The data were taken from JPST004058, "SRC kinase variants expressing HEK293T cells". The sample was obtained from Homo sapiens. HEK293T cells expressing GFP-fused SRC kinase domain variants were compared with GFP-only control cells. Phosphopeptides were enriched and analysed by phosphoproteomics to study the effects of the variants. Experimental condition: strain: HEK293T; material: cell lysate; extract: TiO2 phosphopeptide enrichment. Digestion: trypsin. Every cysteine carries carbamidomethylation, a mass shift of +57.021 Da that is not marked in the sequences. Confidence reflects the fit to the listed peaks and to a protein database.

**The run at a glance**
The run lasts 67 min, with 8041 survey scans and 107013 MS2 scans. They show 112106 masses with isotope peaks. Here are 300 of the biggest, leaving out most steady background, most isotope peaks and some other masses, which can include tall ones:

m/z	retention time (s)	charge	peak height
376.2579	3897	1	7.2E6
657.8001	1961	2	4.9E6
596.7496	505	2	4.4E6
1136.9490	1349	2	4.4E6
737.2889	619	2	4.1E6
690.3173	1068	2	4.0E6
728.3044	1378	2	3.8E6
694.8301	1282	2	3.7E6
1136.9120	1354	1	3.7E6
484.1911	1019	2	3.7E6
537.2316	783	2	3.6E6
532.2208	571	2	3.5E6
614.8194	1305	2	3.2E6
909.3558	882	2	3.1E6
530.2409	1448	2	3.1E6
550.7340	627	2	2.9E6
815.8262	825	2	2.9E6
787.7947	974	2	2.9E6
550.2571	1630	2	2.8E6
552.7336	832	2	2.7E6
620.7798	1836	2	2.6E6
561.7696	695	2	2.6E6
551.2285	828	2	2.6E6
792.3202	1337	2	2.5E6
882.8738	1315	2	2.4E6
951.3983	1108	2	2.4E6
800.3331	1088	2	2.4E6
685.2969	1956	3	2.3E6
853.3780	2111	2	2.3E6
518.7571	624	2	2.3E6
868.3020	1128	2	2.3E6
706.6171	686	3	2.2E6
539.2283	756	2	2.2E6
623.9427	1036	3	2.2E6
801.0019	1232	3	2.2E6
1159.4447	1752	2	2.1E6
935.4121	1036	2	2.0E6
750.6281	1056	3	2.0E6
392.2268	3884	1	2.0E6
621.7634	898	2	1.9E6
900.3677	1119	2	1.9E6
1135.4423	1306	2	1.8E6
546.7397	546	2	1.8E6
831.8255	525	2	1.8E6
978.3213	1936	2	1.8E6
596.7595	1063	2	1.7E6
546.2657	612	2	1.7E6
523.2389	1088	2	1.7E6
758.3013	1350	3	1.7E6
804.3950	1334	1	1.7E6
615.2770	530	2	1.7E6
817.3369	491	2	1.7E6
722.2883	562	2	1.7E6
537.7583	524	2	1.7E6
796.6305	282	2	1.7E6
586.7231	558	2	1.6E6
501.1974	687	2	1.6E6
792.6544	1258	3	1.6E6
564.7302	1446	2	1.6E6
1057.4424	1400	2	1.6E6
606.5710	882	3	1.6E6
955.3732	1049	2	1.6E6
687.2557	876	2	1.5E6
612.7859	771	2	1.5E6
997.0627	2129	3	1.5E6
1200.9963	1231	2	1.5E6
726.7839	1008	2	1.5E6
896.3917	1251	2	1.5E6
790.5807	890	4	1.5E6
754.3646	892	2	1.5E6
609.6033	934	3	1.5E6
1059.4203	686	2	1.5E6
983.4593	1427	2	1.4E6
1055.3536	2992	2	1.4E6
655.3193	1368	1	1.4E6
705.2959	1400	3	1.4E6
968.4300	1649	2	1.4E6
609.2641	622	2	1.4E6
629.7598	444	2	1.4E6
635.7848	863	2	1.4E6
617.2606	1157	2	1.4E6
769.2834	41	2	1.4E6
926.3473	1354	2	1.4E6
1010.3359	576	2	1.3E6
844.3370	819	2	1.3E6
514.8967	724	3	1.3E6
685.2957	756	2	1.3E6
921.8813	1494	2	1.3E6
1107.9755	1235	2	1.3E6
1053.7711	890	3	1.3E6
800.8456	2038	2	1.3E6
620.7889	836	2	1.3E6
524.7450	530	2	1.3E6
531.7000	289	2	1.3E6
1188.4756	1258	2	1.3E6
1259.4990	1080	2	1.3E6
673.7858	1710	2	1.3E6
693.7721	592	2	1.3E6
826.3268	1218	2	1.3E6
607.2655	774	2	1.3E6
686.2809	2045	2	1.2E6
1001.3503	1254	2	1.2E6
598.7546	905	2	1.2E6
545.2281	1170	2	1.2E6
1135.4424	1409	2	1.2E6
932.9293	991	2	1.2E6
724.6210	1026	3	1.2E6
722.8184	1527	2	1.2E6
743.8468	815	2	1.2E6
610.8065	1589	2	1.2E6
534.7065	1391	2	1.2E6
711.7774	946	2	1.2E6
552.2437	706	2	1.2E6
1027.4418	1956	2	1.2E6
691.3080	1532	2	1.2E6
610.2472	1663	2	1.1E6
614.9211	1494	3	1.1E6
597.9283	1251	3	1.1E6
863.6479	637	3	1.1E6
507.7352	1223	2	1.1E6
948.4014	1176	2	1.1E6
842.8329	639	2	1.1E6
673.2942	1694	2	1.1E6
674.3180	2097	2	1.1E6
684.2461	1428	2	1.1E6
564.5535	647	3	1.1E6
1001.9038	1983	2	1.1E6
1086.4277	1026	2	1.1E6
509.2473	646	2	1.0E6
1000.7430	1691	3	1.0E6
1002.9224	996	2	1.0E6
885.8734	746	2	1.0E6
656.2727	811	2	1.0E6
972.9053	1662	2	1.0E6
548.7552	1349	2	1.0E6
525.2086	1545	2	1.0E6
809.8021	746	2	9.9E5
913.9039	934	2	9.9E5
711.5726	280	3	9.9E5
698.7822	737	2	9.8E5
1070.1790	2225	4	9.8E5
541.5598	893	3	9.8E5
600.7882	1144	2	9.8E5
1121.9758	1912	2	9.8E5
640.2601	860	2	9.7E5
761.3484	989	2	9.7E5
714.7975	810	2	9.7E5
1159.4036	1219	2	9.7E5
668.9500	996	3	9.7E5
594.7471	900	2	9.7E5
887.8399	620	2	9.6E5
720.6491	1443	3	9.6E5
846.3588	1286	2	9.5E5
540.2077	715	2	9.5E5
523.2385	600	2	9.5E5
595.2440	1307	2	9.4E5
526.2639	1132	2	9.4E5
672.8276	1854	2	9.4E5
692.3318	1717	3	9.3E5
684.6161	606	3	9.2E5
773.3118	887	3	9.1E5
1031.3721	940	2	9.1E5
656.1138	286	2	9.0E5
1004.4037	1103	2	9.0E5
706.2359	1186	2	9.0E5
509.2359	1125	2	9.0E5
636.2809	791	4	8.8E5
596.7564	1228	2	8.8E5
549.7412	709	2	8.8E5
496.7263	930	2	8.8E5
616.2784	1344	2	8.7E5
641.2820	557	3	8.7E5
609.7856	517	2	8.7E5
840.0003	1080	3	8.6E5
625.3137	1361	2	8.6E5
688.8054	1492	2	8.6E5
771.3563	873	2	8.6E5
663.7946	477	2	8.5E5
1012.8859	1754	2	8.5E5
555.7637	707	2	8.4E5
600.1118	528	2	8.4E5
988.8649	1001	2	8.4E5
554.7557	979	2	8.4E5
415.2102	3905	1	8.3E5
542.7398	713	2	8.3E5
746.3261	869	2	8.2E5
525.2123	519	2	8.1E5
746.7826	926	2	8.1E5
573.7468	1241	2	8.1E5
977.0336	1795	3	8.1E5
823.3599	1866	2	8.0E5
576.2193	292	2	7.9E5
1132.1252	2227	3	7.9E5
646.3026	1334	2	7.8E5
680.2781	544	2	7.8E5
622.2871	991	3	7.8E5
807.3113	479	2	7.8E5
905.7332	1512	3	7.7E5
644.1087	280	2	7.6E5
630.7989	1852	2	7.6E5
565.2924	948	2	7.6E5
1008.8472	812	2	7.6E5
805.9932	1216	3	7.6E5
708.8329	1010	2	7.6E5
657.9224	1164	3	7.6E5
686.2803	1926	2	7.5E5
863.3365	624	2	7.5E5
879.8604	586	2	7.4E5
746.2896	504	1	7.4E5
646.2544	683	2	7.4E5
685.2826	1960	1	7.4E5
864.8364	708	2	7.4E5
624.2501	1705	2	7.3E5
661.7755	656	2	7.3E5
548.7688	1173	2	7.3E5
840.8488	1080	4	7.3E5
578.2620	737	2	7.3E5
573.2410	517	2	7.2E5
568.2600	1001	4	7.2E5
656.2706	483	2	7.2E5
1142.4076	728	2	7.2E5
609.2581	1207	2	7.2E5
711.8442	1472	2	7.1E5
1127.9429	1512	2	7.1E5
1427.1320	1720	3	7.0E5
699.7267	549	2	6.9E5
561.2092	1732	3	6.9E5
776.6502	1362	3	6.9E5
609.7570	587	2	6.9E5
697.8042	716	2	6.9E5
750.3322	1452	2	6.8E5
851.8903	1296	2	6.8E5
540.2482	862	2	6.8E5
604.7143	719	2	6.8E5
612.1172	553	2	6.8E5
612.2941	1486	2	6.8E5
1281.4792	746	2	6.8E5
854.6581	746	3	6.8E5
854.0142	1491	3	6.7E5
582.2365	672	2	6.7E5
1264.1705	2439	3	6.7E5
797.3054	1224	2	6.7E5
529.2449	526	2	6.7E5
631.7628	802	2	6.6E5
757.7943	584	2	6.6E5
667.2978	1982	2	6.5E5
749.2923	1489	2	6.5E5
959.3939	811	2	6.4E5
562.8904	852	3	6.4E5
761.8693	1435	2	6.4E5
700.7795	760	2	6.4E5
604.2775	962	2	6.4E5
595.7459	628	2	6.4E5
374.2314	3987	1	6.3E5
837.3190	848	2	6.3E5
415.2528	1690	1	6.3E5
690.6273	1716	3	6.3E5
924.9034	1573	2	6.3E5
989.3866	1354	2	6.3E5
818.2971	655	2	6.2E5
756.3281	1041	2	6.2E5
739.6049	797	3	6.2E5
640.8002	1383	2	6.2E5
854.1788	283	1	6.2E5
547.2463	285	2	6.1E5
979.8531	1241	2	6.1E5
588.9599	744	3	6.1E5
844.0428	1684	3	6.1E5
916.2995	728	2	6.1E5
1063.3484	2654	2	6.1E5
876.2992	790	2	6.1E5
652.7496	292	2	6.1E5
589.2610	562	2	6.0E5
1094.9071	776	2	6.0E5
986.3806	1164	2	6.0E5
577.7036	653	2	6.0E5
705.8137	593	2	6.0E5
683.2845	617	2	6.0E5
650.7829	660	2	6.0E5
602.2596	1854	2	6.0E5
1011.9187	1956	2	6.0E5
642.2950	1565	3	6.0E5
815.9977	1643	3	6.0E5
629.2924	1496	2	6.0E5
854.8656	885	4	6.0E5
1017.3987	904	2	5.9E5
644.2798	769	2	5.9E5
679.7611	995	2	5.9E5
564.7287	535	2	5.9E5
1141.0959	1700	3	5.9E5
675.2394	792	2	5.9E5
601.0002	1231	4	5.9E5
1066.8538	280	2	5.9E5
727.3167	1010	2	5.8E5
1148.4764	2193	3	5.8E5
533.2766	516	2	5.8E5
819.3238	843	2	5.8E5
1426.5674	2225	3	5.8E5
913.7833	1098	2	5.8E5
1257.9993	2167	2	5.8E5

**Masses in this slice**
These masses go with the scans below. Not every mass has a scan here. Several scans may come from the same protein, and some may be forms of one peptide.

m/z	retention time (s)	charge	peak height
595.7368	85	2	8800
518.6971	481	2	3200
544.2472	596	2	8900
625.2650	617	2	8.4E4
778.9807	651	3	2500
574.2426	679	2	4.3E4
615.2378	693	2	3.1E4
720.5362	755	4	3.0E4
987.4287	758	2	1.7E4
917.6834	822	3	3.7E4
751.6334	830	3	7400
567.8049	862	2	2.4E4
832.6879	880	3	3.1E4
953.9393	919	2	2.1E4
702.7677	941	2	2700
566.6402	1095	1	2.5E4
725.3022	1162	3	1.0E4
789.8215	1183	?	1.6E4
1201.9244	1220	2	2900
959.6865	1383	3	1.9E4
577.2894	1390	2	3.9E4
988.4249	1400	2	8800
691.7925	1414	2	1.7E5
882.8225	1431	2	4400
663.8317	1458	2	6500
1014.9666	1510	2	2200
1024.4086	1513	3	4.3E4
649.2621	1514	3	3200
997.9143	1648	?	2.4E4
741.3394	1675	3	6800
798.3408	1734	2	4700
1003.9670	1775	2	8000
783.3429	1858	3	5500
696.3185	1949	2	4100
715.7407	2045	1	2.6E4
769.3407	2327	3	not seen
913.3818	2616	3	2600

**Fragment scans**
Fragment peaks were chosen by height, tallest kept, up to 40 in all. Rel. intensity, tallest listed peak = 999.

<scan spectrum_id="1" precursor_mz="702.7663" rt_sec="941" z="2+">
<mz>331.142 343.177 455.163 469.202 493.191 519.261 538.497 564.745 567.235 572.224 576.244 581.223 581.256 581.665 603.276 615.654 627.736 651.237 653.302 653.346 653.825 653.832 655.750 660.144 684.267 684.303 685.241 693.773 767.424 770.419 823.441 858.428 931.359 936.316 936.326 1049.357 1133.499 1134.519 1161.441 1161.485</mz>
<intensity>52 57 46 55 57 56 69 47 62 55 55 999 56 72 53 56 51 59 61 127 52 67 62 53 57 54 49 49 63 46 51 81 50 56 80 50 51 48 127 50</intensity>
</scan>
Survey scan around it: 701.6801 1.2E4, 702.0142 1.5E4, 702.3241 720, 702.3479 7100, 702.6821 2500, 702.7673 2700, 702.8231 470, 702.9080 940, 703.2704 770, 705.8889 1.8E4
Labelled peaks:
581.22: y9++
1161.44: y9
936.33: y7
469.20: b4
572.22: y9-H2O++
693.77: precursor-H2O++
Proposed peptide: NEPQMDSNY(ph)AR
ID confidence: possible, 50%
Other possibilities: NEPQMDS(ph)NYAR [unlikely, 10%]; something unlisted [possible, 40%]
The fragments leave the site open.

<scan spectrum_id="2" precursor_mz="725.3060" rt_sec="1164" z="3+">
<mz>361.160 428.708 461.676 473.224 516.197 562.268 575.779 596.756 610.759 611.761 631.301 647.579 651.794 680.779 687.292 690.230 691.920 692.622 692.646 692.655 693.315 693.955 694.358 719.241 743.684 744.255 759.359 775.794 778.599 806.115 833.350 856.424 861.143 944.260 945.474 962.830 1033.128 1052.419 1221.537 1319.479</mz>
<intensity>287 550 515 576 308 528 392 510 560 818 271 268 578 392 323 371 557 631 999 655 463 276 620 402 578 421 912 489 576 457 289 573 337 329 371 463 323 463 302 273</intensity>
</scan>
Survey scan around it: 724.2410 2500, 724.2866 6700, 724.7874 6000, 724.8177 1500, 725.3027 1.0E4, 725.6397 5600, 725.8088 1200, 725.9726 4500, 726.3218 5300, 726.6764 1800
Labelled peaks:
692.65: precursor-H3PO4+++
759.36: y6
856.42: y7
610.76: b11-H3PO4++
428.71: y7++
1052.42: b9-H3PO4
690.23: b5
833.35: y14++
631.30: y5
Proposed peptide: AKT(ph)QT(ph)PPVS(ph)PAPQPTEER
ID confidence: probable, 85%
Other possibilities: something unlisted [unlikely, 15%]

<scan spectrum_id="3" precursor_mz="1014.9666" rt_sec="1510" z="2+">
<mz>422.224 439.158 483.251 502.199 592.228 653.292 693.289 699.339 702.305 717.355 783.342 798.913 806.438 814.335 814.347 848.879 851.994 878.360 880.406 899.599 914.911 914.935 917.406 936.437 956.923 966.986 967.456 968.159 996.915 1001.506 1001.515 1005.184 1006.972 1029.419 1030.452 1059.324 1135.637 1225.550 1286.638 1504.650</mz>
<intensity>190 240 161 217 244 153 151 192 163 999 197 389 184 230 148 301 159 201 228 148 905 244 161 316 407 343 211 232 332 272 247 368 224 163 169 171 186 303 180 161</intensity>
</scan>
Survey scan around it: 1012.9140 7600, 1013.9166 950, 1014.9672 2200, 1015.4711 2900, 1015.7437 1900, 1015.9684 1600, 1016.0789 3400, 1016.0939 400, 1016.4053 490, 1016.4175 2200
Labelled peaks:
717.36: b7
914.91: y17++
1225.55: y11
814.34: y7
699.34: b7-H2O
422.22: y4
1029.42: y9
483.25: b5
Proposed peptide: LSPQGYASPVSQS(ph)PQTSSK
ID confidence: likely, 70%
Other possibilities: LSPQGYASPVSQSPQTSS(ph)K [unlikely, 10%]; LSPQGYASPVSQSPQTS(ph)SK [unlikely, 10%]; something unlisted [unlikely, 10%]
The fragments leave the site open.

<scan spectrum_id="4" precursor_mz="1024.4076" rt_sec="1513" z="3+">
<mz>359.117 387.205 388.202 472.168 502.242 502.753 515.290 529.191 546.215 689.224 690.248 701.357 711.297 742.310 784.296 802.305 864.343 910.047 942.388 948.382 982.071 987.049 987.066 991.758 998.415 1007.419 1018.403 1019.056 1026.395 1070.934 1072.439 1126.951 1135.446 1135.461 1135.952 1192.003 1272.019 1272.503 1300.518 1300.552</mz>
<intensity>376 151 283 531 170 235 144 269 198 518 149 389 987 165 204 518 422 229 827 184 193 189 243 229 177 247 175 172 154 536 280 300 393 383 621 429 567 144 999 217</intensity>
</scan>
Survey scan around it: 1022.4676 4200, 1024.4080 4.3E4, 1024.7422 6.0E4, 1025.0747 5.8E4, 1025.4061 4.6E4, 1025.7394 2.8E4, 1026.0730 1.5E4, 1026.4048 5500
Labelled peaks:
1300.52: y23++
942.39: y17++
1272.02: y22++
1070.93: y19++
472.17: b4
689.22: b6
802.31: b7
1192.00: y21++
864.34: y15++
701.36: y6
1135.46: y20++
1126.95: y20-NH3++
529.19: b5
910.05: y24+++
991.76: precursor-H3PO4+++
784.30: b7-H2O
948.38: y25+++
1018.40: precursor-H2O+++
742.31: y13++
515.29: y4
Proposed peptide: (ac)-ADDQGCIEEQGVEDSANEDS(ph)VDAKPDR
ID confidence: possible, 50%
Other possibilities: (ac)-ADDQGCIEEQGVEDS(ph)ANEDSVDAKPDR [possible, 40%]
The fragments leave the site open.

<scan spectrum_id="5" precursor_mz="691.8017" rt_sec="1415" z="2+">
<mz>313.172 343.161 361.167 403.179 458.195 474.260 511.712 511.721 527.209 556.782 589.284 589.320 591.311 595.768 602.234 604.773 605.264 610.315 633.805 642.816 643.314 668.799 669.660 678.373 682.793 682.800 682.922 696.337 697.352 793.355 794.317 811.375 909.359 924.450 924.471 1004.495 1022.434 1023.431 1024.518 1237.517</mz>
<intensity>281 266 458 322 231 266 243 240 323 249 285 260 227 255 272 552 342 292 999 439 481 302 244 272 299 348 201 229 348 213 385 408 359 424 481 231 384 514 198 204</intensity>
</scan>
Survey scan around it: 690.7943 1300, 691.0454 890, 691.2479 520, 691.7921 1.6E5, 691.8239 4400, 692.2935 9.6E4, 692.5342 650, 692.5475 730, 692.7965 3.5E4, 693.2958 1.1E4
Labelled peaks:
604.77: y10++
643.31: precursor-H3PO4++ isotope
361.17: b4
642.82: precursor-H3PO4++
924.45: y8-H3PO4
811.38: y7-H3PO4
794.32: y6
1022.43: y8
909.36: y7
682.79: precursor-H2O++
589.28: b6
343.16: b4-H2O
474.26: b5
595.77: y10-H2O++
511.72: y8++
696.34: y6-H3PO4
Proposed peptide: SSSVLDSS(ph)LDHR
ID confidence: likely, 65%
Other possibilities: SSSVLDS(ph)SLDHR [unlikely, 20%]
The fragments leave the site open.

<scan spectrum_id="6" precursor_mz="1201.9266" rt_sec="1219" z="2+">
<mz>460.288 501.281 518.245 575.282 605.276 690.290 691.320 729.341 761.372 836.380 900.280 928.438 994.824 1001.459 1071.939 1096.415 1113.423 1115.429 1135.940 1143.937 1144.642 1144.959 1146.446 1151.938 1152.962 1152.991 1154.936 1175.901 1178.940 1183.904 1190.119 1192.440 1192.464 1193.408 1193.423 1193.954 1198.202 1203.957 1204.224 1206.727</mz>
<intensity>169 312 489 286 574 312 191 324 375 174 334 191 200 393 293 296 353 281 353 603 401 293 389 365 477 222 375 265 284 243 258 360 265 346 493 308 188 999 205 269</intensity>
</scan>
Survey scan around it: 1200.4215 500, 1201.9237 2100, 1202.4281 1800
Labelled peaks:
605.28: b6
518.25: b5
1113.42: b10
1193.41: precursor-NH3++
575.28: y5
1192.46: y11-H3PO4
Proposed peptide: ESSITSCCSTSS(ph)CDADDEGVR
ID confidence: possible, 50%
Other possibilities: ESSITSCCSTS(ph)SCDADDEGVR [unlikely, 10%]; something unlisted [possible, 40%]
The fragments leave the site open.

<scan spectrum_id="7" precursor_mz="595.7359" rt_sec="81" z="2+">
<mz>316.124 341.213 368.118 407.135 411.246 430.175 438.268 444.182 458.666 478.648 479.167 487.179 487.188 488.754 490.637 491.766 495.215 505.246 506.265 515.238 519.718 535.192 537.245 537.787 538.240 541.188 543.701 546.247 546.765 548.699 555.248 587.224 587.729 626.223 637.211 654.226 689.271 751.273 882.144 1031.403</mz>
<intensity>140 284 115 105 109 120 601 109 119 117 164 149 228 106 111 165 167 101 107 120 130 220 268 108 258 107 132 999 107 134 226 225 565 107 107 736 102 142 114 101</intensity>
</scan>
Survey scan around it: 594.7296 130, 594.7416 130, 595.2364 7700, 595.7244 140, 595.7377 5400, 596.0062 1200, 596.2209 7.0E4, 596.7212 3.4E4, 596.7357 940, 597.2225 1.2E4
Labelled peaks:
587.22: precursor-NH3++
316.12: b3
543.70: y8-NH3++
444.18: b4
Proposed peptide: SNNQYY(ph)HGK
ID confidence: possible, 45%
Other possibilities: SNNQY(ph)YHGK [possible, 45%]
The fragments leave the site open.

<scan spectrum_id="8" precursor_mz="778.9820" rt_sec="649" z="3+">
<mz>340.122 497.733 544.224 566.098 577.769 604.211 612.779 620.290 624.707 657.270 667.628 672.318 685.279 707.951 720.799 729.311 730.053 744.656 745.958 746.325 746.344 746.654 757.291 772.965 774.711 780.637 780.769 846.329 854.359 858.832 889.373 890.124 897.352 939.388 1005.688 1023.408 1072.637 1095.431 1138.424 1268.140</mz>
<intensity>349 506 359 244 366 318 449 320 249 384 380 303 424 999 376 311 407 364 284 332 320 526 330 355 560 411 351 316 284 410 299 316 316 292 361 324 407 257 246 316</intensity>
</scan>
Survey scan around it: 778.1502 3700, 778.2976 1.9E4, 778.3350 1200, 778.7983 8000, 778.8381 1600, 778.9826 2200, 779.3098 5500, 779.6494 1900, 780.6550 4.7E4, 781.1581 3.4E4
Labelled peaks:
746.65: precursor-H3PO4+++ isotope
685.28: b12++
720.80: b13++
544.22: b5
746.33: precursor-H3PO4+++
1023.41: y10
620.29: y6
745.96: y20+++
1138.42: y11
Proposed peptide: VDEEATEKKS(ph)DGACDSPSSDK
ID confidence: likely, 80%
Other possibilities: VDEEAT(ph)EKKSDGACDSPSSDK [unlikely, 5%]
The fragments leave the site open.

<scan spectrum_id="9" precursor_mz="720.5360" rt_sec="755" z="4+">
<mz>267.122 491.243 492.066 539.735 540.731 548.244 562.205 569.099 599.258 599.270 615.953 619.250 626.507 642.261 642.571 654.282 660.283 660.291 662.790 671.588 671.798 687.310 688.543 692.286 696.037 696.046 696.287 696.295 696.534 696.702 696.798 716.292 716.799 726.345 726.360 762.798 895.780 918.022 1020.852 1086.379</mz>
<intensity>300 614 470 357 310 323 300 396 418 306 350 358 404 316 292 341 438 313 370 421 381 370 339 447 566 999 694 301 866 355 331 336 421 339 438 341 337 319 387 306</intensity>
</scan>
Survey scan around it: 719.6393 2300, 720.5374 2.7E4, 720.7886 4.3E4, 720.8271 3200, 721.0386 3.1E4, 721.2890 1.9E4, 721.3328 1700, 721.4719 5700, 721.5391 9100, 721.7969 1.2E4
Labelled peaks:
696.53: precursor-H3PO4++++ 2nd isotope
696.29: precursor-H3PO4++++ isotope
696.04: precursor-H3PO4++++
726.36: y6
1020.85: b18++
619.25: b6
716.29: precursor-NH3++++
660.29: y17+++
Proposed peptide: KSDGACDS(ph)PSSDKENS(ph)SQIAQDHQK
ID confidence: unlikely, 15%
Other possibilities: KSDGACDS(ph)PSS(ph)DKENSSQIAQDHQK [unlikely, 15%]; KSDGACDS(ph)PS(ph)SDKENSSQIAQDHQK [unlikely, 10%]; KSDGACDS(ph)PSSDKENSS(ph)QIAQDHQK [unlikely, 10%]; something unlisted [possible, 50%]
The fragments leave the site open.

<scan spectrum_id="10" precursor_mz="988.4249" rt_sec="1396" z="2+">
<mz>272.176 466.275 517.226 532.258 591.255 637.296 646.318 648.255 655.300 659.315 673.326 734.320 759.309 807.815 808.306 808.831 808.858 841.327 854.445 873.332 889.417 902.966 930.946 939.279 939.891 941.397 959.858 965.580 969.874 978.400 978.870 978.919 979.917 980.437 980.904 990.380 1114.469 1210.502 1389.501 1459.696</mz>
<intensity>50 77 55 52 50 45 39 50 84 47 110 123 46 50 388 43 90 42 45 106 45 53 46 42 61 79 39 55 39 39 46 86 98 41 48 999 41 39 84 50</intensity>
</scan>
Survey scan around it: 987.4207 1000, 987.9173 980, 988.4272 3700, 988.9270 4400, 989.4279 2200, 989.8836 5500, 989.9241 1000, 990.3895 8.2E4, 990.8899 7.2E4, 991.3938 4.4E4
Labelled peaks:
734.32: y6
673.33: b8
979.92: precursor-NH3++
655.30: b8-H2O
517.23: b6
272.18: y2
980.44: b13-H2O
978.40: y8
Proposed peptide: SSEGGVGVGPGGGDEPPTS(ph)PR
ID confidence: probable, 85%
Other possibilities: SSEGGVGVGPGGGDEPPT(ph)SPR [unlikely, 5%]
The fragments leave the site open.

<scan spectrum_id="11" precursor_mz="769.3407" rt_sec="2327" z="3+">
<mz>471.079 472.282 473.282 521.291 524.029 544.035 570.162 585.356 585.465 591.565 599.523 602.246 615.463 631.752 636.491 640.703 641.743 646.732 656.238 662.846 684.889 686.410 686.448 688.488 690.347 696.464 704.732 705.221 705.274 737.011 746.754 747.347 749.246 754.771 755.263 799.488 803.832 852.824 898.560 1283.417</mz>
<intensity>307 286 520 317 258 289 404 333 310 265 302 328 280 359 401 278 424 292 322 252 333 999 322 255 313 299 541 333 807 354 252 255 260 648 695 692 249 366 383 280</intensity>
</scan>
Labelled peaks:
686.41: y6
705.27: b13-H3PO4++
799.49: y7
704.73: b12++
898.56: y8
852.82: b15-NH3++
585.36: y5
705.22: b6
472.28: y4
Proposed peptide: S(ph)LHGDDQDSEDEVLTIPEVK
ID confidence: likely, 80%
Other possibilities: SLHGDDQDS(ph)EDEVLTIPEVK [unlikely, 5%]
The fragments leave the site open.

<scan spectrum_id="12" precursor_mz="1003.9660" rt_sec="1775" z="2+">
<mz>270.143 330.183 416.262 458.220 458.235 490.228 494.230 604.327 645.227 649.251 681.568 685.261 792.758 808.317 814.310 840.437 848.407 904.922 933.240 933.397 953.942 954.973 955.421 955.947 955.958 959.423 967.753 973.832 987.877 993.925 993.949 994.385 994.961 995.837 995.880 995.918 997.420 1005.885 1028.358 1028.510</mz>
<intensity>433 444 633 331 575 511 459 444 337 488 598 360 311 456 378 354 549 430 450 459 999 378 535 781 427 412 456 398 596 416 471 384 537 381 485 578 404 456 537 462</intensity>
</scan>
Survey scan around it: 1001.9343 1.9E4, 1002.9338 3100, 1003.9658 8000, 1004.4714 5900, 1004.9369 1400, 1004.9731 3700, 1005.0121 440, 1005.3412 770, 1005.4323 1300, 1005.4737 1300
Labelled peaks:
994.96: precursor-H2O++
1028.51: y9
270.14: b3
904.92: y17++
954.97: precursor-H3PO4++
458.22: b5
Proposed peptide: TPASTPVS(ph)GTPQASPMIER
ID confidence: unlikely, 30%
Other possibilities: TPASTPVSGT(ph)PQASPMIER [unlikely, 15%]; TPASTPVSGTPQAS(ph)PMIER [unlikely, 5%]; something unlisted [possible, 50%]
The fragments leave the site open.

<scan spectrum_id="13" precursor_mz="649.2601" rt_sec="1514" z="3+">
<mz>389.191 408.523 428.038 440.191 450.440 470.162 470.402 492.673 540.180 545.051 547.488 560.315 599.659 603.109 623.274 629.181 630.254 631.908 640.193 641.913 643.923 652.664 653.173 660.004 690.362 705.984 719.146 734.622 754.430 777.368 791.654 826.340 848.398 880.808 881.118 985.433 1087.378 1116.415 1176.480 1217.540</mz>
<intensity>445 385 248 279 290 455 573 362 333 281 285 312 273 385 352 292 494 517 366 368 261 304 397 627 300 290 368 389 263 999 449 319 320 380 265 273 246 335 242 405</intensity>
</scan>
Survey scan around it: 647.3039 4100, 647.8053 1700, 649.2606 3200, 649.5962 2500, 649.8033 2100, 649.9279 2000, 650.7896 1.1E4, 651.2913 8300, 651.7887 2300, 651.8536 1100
Labelled peaks:
777.37: y6
389.19: y6++
492.67: b8++
848.40: y7
560.32: y4
Proposed peptide: DGTGHY(ph)LCNACGLYHK
ID confidence: probable, 90%

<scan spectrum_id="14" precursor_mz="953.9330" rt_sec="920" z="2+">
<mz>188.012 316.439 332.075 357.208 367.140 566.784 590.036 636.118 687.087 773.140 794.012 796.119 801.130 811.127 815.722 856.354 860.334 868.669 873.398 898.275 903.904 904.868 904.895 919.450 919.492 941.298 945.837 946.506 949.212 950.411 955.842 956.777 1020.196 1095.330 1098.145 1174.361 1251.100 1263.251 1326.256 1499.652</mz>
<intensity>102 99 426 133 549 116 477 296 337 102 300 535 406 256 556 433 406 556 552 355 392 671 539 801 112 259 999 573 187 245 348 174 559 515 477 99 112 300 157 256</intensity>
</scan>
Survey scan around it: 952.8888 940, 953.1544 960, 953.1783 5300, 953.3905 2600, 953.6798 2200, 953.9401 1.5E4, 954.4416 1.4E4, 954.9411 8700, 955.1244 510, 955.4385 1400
Labelled peaks:
919.45: b8
873.40: y6
Proposed peptide: QAMKEMSIDQAKY(ph)QR
ID confidence: possible, 60%
Other possibilities: something unlisted [possible, 40%]

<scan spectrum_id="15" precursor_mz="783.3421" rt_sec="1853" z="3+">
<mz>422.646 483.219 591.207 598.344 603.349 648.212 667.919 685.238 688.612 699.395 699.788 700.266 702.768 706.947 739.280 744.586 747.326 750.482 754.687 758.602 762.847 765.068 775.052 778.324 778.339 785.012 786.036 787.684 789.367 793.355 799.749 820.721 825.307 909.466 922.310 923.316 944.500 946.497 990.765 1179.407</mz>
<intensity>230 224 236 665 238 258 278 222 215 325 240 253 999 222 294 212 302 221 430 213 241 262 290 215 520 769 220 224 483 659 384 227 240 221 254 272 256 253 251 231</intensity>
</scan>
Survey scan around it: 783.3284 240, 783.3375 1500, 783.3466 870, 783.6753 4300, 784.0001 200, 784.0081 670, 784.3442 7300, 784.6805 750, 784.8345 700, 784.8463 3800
Labelled peaks:
702.77: y11++
598.34: b5
699.40: b6
923.32: y7 isotope
944.50: b9
922.31: y7
825.31: y14++
1179.41: y9
483.22: int. PQEQ
Proposed peptide: LLLEETSSAPQEQY(ph)GECGEK
ID confidence: probable, 90%

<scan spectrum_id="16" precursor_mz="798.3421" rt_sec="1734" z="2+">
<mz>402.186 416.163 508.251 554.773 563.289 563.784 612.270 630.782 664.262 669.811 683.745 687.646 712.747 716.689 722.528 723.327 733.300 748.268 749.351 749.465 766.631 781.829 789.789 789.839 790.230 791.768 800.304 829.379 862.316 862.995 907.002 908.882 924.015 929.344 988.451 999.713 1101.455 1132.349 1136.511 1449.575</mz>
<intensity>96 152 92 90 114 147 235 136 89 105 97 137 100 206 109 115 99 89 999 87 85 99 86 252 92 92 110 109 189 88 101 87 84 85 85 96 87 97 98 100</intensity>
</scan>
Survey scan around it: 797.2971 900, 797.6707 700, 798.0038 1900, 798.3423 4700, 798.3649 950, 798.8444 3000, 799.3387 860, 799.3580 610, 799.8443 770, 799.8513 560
Labelled peaks:
749.35: precursor-H3PO4++
789.84: precursor-NH3++
612.27: y10++
563.29: y10-H3PO4++
1449.58: b12
1136.51: y9
Proposed peptide: (pyro)-QNFSSQS(ph)LEHVEK
ID confidence: possible, 55%
Other possibilities: (pyro)-QNFSS(ph)QSLEHVEK [unlikely, 25%]; (pyro)-QNFS(ph)SQSLEHVEK [unlikely, 5%]
The fragments leave the site open.

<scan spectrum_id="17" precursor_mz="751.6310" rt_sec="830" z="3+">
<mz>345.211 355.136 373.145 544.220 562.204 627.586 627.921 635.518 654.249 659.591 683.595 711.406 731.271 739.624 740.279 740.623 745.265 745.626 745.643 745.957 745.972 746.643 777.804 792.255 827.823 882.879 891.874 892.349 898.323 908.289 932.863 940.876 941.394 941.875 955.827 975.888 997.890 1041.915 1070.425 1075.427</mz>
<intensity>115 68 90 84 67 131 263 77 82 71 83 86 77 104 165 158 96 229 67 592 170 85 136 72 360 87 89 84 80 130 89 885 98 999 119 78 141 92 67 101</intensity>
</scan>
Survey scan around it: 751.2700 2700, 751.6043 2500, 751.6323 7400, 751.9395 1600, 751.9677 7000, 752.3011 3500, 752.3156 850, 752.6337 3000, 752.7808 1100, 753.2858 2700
Labelled peaks:
940.88: y17++
745.96: precursor-NH3+++
827.82: y15++
745.63: precursor-H2O+++
997.89: y18++
345.21: y3
373.15: b4
891.87: y17-H3PO4++
892.35: y16++
355.14: b4-H2O
Proposed peptide: NGSNPETTTSGGCHS(ph)PEDTPK
ID confidence: likely, 75%
Other possibilities: something unlisted [unlikely, 25%]

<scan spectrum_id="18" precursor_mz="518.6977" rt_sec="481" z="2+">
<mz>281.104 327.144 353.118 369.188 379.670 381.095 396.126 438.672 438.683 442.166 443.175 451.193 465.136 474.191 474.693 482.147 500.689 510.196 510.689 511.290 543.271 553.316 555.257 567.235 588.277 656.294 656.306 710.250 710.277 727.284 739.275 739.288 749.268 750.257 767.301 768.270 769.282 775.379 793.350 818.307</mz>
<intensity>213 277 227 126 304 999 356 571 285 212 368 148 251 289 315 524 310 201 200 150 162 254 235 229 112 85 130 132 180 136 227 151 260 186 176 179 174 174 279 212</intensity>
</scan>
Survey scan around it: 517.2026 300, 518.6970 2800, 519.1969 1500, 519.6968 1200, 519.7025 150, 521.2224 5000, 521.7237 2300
Labelled peaks:
381.10: b2
793.35: y7
656.29: y6
Proposed peptide: Y(ph)HGSSYSR
ID confidence: probable, 90%

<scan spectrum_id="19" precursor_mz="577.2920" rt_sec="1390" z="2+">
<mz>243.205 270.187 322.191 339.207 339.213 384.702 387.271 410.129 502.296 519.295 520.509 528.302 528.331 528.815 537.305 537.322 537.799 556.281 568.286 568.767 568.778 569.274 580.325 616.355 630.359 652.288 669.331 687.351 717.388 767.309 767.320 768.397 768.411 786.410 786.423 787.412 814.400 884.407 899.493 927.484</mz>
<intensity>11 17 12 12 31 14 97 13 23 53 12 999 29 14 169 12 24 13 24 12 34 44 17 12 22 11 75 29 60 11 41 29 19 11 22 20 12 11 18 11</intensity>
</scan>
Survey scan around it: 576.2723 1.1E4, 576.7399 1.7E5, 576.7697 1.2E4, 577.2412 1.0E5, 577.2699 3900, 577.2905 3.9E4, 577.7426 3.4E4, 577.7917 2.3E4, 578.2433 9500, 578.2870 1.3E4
Labelled peaks:
528.30: precursor-H3PO4++
387.27: y3
669.33: b6-H3PO4
717.39: y6
569.27: precursor-NH3++ isotope
568.78: precursor-NH3++
339.21: b3-H3PO4
768.40: b7-H3PO4
568.29: precursor-H2O++
502.30: y4
630.36: y5
899.49: y8-H3PO4
270.19: b2
384.70: b7-H3PO4++
767.31: b6
652.29: b5
786.41: y7-H3PO4
Proposed peptide: RLS(ph)SQDVLR
ID confidence: confident, 98%

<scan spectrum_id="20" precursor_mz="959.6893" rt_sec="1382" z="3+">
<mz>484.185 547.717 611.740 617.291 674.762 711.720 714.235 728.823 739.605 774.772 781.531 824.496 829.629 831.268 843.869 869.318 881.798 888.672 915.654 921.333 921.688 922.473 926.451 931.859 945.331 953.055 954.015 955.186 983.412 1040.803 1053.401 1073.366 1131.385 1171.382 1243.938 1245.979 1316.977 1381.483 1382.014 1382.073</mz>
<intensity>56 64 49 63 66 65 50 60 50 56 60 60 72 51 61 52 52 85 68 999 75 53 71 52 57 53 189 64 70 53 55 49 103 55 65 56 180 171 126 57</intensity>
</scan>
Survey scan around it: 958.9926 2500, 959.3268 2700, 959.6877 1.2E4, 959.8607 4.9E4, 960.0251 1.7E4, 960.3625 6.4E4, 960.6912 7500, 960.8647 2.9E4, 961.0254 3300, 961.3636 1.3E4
Labelled peaks:
954.02: precursor-NH3+++
1316.98: b22++
1381.48: b23++
983.41: y8
617.29: y5
1073.37: b18++
Proposed peptide: DTHEDHDTSTENTDES(ph)NHDPQFEP
ID confidence: unlikely, 20%
Other possibilities: DTHEDHDTS(ph)TENTDESNHDPQFEP [unlikely, 15%]; DTHEDHDTSTENT(ph)DESNHDPQFEP [unlikely, 10%]; DT(ph)HEDHDTSTENTDESNHDPQFEP [unlikely, 5%]; something unlisted [possible, 50%]
The fragments leave the site open.

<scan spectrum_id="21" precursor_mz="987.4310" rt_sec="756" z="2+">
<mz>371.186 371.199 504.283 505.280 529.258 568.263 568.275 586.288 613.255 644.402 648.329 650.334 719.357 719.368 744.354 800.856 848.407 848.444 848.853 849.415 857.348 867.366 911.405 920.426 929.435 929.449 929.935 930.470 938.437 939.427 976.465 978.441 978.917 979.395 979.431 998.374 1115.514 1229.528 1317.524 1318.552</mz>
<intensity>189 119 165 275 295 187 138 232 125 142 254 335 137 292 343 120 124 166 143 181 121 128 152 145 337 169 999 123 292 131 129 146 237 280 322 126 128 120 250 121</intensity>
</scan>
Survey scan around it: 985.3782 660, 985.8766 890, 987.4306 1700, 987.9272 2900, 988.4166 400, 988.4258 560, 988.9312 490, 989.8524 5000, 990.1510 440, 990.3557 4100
Labelled peaks:
529.26: b5
719.37: y8
938.44: precursor-H3PO4++
648.33: y7
1317.52: y13
978.92: precursor-NH3++
586.29: b6
371.19: b3
504.28: y5
568.28: b6-H2O
976.47: y10
998.37: b10
848.41: y9
857.35: y18-H2O++
Proposed peptide: LEQASGAS(ph)SSQEAGSSQAAK
ID confidence: unlikely, 35%
Other possibilities: LEQASGASSS(ph)QEAGSSQAAK [unlikely, 30%]; LEQASGASS(ph)SQEAGSSQAAK [unlikely, 25%]
The fragments leave the site open.

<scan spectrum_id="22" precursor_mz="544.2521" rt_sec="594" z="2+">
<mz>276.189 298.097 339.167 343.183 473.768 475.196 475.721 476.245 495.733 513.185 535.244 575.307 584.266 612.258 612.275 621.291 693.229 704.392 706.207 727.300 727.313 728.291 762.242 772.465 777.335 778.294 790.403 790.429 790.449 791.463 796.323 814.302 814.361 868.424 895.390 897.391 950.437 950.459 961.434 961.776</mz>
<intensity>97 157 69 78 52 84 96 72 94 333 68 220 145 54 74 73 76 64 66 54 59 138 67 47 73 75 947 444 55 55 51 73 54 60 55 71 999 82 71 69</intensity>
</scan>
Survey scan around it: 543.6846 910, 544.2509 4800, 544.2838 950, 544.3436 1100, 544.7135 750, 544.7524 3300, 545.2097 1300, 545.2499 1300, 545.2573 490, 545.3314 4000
Labelled peaks:
950.44: y8
790.40: y7
513.19: b4
575.31: y5
298.10: b2
475.72: y8++
475.20: int. CSQV
343.18: y6-H2O++
814.30: b7
476.25: y4
535.24: precursor-H2O++
895.39: b8-H2O
612.26: b5
Proposed peptide: HCSQVDSVR
ID confidence: confident, 99%

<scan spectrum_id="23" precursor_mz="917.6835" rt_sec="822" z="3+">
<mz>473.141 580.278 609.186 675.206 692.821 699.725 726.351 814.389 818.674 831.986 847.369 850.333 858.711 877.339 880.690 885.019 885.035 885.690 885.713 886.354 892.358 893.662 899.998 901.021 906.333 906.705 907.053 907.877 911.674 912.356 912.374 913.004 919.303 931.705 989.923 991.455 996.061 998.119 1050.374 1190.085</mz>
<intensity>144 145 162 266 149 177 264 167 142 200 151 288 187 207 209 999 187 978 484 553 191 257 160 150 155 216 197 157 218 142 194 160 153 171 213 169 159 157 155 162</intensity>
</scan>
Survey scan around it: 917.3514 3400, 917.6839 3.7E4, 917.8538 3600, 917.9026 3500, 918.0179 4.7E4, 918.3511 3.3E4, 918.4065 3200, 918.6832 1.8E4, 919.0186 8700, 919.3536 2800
Labelled peaks:
885.02: precursor-H3PO4+++
675.21: b7-H3PO4
726.35: y6
911.67: precursor-H2O+++
989.92: y17++
699.73: b13-H2O++
473.14: b5-H2O
Proposed peptide: SDGACDS(ph)PSSDKENSS(ph)QIAQDHQK
ID confidence: unlikely, 10%
Other possibilities: SDGACDS(ph)PSS(ph)DKENSSQIAQDHQK [unlikely, 10%]; SDGACDS(ph)PS(ph)SDKENSSQIAQDHQK [unlikely, 10%]; S(ph)DGACDSPSS(ph)DKENSSQIAQDHQK [unlikely, 5%]; something unlisted [likely, 65%]
The fragments leave the site open.

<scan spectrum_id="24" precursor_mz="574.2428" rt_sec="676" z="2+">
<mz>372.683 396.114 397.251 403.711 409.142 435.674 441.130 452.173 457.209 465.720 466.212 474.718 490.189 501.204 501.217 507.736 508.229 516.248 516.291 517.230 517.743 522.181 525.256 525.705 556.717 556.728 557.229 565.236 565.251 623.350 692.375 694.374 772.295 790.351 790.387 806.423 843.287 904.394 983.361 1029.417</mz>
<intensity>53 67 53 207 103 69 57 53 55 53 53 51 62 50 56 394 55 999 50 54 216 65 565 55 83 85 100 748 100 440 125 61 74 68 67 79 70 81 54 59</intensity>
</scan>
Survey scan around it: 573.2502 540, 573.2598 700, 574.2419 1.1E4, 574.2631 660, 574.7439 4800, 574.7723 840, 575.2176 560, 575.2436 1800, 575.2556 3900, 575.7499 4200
Labelled peaks:
565.24: precursor-H2O++
525.26: precursor-H3PO4++
623.35: y5
403.71: y7-H3PO4++
692.38: y6-H3PO4
904.39: y7
806.42: y7-H3PO4
790.35: y6
983.36: b8-H2O
397.25: y3
501.20: y8-NH3++
Proposed peptide: ENNS(ph)PEHLK
ID confidence: confident, 99%

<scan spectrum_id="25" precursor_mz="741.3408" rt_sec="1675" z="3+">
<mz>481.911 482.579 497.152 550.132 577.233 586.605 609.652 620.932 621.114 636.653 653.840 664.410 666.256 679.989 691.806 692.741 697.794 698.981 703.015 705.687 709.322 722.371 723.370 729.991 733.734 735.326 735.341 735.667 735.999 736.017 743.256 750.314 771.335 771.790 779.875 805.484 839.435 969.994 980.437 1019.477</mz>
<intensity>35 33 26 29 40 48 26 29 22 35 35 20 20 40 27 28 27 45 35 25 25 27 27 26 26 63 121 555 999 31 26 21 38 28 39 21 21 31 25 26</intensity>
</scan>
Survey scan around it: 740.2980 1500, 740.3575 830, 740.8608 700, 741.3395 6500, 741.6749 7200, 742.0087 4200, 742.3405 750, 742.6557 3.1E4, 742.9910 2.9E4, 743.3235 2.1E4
Labelled peaks:
736.00: precursor-NH3+++ isotope
735.67: precursor-NH3+++
735.34: precursor-H2O+++
577.23: b5
779.88: y13++
653.84: y11++
692.74: b12-H2O++
722.37: y12++
664.41: y6
Proposed peptide: QGDFESDHSGY(ph)VRPVPVPR
ID confidence: likely, 80%
Other possibilities: QGDFESDHS(ph)GYVRPVPVPR [unlikely, 5%]
The fragments leave the site open.

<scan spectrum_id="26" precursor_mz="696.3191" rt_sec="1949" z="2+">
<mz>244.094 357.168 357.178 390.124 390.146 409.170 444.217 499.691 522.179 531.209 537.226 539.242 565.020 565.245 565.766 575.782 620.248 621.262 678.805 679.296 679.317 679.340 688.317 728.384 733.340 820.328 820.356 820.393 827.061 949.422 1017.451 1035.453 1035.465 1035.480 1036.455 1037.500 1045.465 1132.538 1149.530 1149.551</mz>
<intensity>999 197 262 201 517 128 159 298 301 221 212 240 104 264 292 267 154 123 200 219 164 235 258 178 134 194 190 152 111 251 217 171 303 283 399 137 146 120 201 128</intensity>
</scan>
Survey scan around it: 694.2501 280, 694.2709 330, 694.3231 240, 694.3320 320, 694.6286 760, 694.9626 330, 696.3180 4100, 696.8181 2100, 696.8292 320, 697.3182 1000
Labelled peaks:
244.09: b2
390.15: y2
565.77: y9-H2O++
357.18: b3
1017.45: y8-H2O
820.36: y6
1035.45: y8
444.22: b4
620.25: y4
733.34: y5
Proposed peptide: DQLSQSIVMY(ph)K
ID confidence: confident, 99%

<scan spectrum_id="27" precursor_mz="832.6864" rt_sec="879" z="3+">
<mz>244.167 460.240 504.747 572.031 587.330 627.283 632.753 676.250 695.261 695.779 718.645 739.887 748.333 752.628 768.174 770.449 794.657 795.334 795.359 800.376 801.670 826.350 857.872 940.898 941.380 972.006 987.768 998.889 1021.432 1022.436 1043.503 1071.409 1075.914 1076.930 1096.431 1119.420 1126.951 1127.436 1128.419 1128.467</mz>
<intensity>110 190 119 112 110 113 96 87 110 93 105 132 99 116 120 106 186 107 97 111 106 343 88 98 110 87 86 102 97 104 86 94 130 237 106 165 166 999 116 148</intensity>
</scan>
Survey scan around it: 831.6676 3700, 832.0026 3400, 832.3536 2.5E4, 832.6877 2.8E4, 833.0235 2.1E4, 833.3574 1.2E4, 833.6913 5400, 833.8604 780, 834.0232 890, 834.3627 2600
Labelled peaks:
1127.44: y21++
826.35: precursor-H2O+++
460.24: y4
794.66: y22+++
1075.91: b20++
244.17: y2
1022.44: b9
Proposed peptide: IKN(deam)GS(ph)NPETTTSGGCHSPEDTPK at M+1
ID confidence: unlikely, 20%
Other possibilities: IKNGSNPETTTSGGCHS(ph)PEDTPK at M+2 [unlikely, 15%]; IKNGS(ph)N(deam)PETTTSGGCHSPEDTPK at M+1 [unlikely, 10%]; something unlisted [possible, 55%]

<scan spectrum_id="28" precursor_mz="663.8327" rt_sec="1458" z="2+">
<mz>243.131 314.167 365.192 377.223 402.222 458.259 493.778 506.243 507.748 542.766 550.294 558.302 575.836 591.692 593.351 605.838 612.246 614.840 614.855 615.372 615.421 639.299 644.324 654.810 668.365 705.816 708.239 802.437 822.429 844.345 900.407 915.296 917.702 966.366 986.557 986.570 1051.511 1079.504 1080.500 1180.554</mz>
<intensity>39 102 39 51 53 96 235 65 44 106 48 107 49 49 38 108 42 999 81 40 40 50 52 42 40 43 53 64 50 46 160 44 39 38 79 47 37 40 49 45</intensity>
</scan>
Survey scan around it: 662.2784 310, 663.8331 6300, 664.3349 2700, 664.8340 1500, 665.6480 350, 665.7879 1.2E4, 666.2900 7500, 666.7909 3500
Labelled peaks:
614.84: precursor-H3PO4++
493.78: y9-H3PO4++
900.41: y7
558.30: y10-H3PO4++
542.77: y9++
314.17: b3
458.26: y8-H3PO4++
986.56: y9-H3PO4
506.24: y4
802.44: y7-H3PO4
1080.50: b9 isotope
1180.55: b10
1079.50: b9
243.13: b2
1051.51: a9
Proposed peptide: LEALS(ph)VKEETK
ID confidence: confident, 98%

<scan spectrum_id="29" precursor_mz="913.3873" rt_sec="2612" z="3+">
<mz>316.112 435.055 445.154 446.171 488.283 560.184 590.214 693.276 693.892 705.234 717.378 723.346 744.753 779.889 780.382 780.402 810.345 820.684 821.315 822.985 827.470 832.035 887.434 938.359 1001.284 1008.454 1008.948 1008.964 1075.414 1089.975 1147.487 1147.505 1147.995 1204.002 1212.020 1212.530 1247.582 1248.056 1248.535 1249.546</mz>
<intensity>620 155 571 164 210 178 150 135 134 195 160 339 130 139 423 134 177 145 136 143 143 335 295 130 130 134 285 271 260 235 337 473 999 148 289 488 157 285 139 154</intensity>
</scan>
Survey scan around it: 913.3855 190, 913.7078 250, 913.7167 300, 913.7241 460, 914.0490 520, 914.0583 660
Labelled peaks:
316.11: b3
445.15: b4
1212.53: y19++ isotope
723.35: y12++
1147.49: y18++
1212.02: y19++
1008.95: y16++ isotope
1008.96: y16++ isotope
1075.41: b17++
1089.98: y17++
488.28: y4
705.23: b6-H2O
560.18: b5
717.38: y6
779.89: y13++
1008.45: y16++
Proposed peptide: DEAEDYY(ph)DVITHPMDFQTVQNK
ID confidence: probable, 85%
Other possibilities: something unlisted [unlikely, 15%]

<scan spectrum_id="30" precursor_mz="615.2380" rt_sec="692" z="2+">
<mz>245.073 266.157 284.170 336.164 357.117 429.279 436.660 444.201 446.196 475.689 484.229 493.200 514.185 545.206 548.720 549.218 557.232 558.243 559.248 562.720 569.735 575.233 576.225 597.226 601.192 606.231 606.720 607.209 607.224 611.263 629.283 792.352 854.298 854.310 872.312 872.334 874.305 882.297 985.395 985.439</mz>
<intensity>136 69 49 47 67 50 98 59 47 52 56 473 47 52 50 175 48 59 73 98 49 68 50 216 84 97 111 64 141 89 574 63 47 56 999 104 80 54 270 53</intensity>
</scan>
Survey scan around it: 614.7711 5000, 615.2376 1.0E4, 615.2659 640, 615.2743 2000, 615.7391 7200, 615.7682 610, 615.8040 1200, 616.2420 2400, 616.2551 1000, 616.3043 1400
Labelled peaks:
872.31: y6
629.28: y5
493.20: y7++
985.40: y7
607.22: precursor-NH3++ isotope
245.07: b2
606.72: precursor-NH3++
436.66: y6++
606.23: precursor-H2O++
601.19: b4
558.24: y4
444.20: y3
548.72: y8-H2O++
284.17: y2
Proposed peptide: DEIY(ph)ANCHK
ID confidence: confident, 99%

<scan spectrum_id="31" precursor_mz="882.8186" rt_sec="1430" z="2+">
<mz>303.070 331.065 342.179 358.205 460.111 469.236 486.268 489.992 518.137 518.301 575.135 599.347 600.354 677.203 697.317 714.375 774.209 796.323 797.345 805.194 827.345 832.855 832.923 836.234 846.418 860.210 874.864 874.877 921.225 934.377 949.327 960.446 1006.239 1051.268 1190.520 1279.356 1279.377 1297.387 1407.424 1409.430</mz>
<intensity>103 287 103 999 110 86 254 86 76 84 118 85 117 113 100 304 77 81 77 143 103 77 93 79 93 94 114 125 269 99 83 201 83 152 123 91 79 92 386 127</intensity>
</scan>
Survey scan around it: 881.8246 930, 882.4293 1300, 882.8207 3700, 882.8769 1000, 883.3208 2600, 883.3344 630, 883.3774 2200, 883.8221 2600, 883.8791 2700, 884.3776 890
Labelled peaks:
358.21: y3
1407.42: b11
714.38: y6
331.07: b2
486.27: y4
960.45: y8
1051.27: b8
805.19: b6
1190.52: y10
575.14: b4
460.11: b3
303.07: a2
469.24: y4-NH3
599.35: y5
1279.38: b10
Proposed peptide: SY(ph)EDDDDMDLQPNK
ID confidence: confident, 99%

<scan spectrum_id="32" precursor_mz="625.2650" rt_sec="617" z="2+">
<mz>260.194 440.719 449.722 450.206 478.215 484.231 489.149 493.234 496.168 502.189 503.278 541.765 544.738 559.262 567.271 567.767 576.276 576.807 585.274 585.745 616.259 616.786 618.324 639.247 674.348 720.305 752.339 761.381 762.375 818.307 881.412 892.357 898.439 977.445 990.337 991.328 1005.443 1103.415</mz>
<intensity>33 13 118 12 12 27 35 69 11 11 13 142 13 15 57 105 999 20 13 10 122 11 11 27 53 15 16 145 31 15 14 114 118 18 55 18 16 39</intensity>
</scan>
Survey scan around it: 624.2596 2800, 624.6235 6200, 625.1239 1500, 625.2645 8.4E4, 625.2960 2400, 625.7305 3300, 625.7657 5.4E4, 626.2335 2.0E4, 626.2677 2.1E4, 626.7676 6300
Labelled peaks:
576.28: precursor-H3PO4++
761.38: y8
541.77: y11++
616.26: precursor-H2O++
449.72: y9++
898.44: y9
892.36: b10-H3PO4
493.23: y10++
990.34: b10
674.35: y7
1103.42: b11
489.15: b4
260.19: y2
484.23: y10-H2O++
1005.44: b11-H3PO4
720.31: b8-H3PO4
881.41: y9-NH3
503.28: y5
440.72: y9-H2O++
Proposed peptide: S(ph)PSHSGNAGDLK
ID confidence: confident, 99%

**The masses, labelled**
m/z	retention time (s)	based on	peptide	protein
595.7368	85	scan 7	SNNQYY(ph)HGK (site uncertain)	TENT4B (or a close relative)
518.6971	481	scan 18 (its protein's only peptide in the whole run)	Y(ph)HGSSYSR	DIAPH2-AS1 (rests on one peptide)
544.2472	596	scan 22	HCSQVDSVR	CTTN
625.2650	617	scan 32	S(ph)PSHSGNAGDLK	BICC1
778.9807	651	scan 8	VDEEATEKKS(ph)DGACDSPSSDK (site uncertain)	BAZ1B
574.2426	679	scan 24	ENNS(ph)PEHLK	BRCA1
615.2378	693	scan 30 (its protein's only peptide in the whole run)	DEIY(ph)ANCHK	CUL7 (rests on one peptide)
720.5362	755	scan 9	KSDGACDS(ph)PSSDKENS(ph)SQIAQDHQK (only a guess)	BAZ1B, if the peptide is right
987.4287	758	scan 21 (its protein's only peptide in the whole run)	LEQASGAS(ph)SSQEAGSSQAAK (site uncertain)	TSEN34 (rests on one peptide)
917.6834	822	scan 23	SDGACDS(ph)PSSDKENSS(ph)QIAQDHQK (only a guess)	BAZ1B, if the peptide is right
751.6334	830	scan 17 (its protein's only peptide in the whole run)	NGSNPETTTSGGCHS(ph)PEDTPK (uncertain)	GOLGA2, if the peptide is right (rests on one peptide)
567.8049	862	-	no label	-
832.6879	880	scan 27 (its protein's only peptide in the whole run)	IKN(deam)GS(ph)NPETTTSGGCHSPEDTPK at M+1 (only a guess)	GOLGA2, if the peptide is right (rests on one peptide)
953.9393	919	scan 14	QAMKEMSIDQAKY(ph)QR (uncertain)	SLC12A2, if the peptide is right
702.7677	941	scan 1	NEPQMDSNY(ph)AR (uncertain)	MRTFB, if the peptide is right
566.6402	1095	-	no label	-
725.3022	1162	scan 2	AKT(ph)QT(ph)PPVS(ph)PAPQPTEER	CTTN
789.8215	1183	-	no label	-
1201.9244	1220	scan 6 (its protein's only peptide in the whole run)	ESSITSCCSTSS(ph)CDADDEGVR (only a guess)	LCMT1, if the peptide is right (rests on one peptide)
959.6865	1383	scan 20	DTHEDHDTSTENTDES(ph)NHDPQFEP (only a guess)	RANBP1, if the peptide is right
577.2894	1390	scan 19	RLS(ph)SQDVLR	KAT6A
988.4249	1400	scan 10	SSEGGVGVGPGGGDEPPTS(ph)PR (site uncertain)	IRS2
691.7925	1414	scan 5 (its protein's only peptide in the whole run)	SSSVLDSS(ph)LDHR (site uncertain)	CFAP97 (rests on one peptide)
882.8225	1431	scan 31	SY(ph)EDDDDMDLQPNK	MCMBP
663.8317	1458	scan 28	LEALS(ph)VKEETK	RANBP1
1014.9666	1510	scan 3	LSPQGYASPVSQS(ph)PQTSSK (site uncertain)	GATA4
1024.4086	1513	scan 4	(ac)-ADDQGCIEEQGVEDSANEDS(ph)VDAKPDR (site uncertain)	CASP7
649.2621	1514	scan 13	DGTGHY(ph)LCNACGLYHK	GATA4 (or a close relative)
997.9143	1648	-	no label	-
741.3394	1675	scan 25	QGDFESDHSGY(ph)VRPVPVPR (site uncertain)	SMCHD1
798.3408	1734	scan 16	(pyro)-QNFSSQS(ph)LEHVEK (site uncertain)	ERCC6L
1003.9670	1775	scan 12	TPASTPVS(ph)GTPQASPMIER (only a guess)	BAIAP2L1, if the peptide is right
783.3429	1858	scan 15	LLLEETSSAPQEQY(ph)GECGEK	KAT6A
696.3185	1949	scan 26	DQLSQSIVMY(ph)K	SMCHD1
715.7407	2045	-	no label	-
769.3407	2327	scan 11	S(ph)LHGDDQDSEDEVLTIPEVK (site uncertain)	IGF2R
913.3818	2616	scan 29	DEAEDYY(ph)DVITHPMDFQTVQNK	BAZ1B

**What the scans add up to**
- Scans 2 and 22: 2 peptides of Src substrate cortactin (CTTN, Q14247). These scans cover residues 111-119 and 397-414 of its 550 residues.
- Scans 3 and 13: 2 peptides of Transcription factor GATA-4 (GATA4, P43694). These scans cover residues 231-246 and 405-423 of its 442 residues. 1 of the peptides could also come from a close relative.
- Scans 8 and 29: 2 peptides of Tyrosine-protein kinase BAZ1B (BAZ1B, Q9UIG0). These scans cover residues 143-163 and 1371-1392 of its 1483 residues. Scans 9 and 23 may belong here too.
- Scans 15 and 19: 2 peptides of Histone acetyltransferase KAT6A (KAT6A, Q92794). These scans cover residues 886-905 and 1087-1095 of its 2004 residues.
- Scans 25 and 26: 2 peptides of Structural maintenance of chromosomes flexible hinge domain-containing protein 1 (SMCHD1, A6NHR9). These scans cover residues 208-226 and 1631-1641 of its 2005 residues.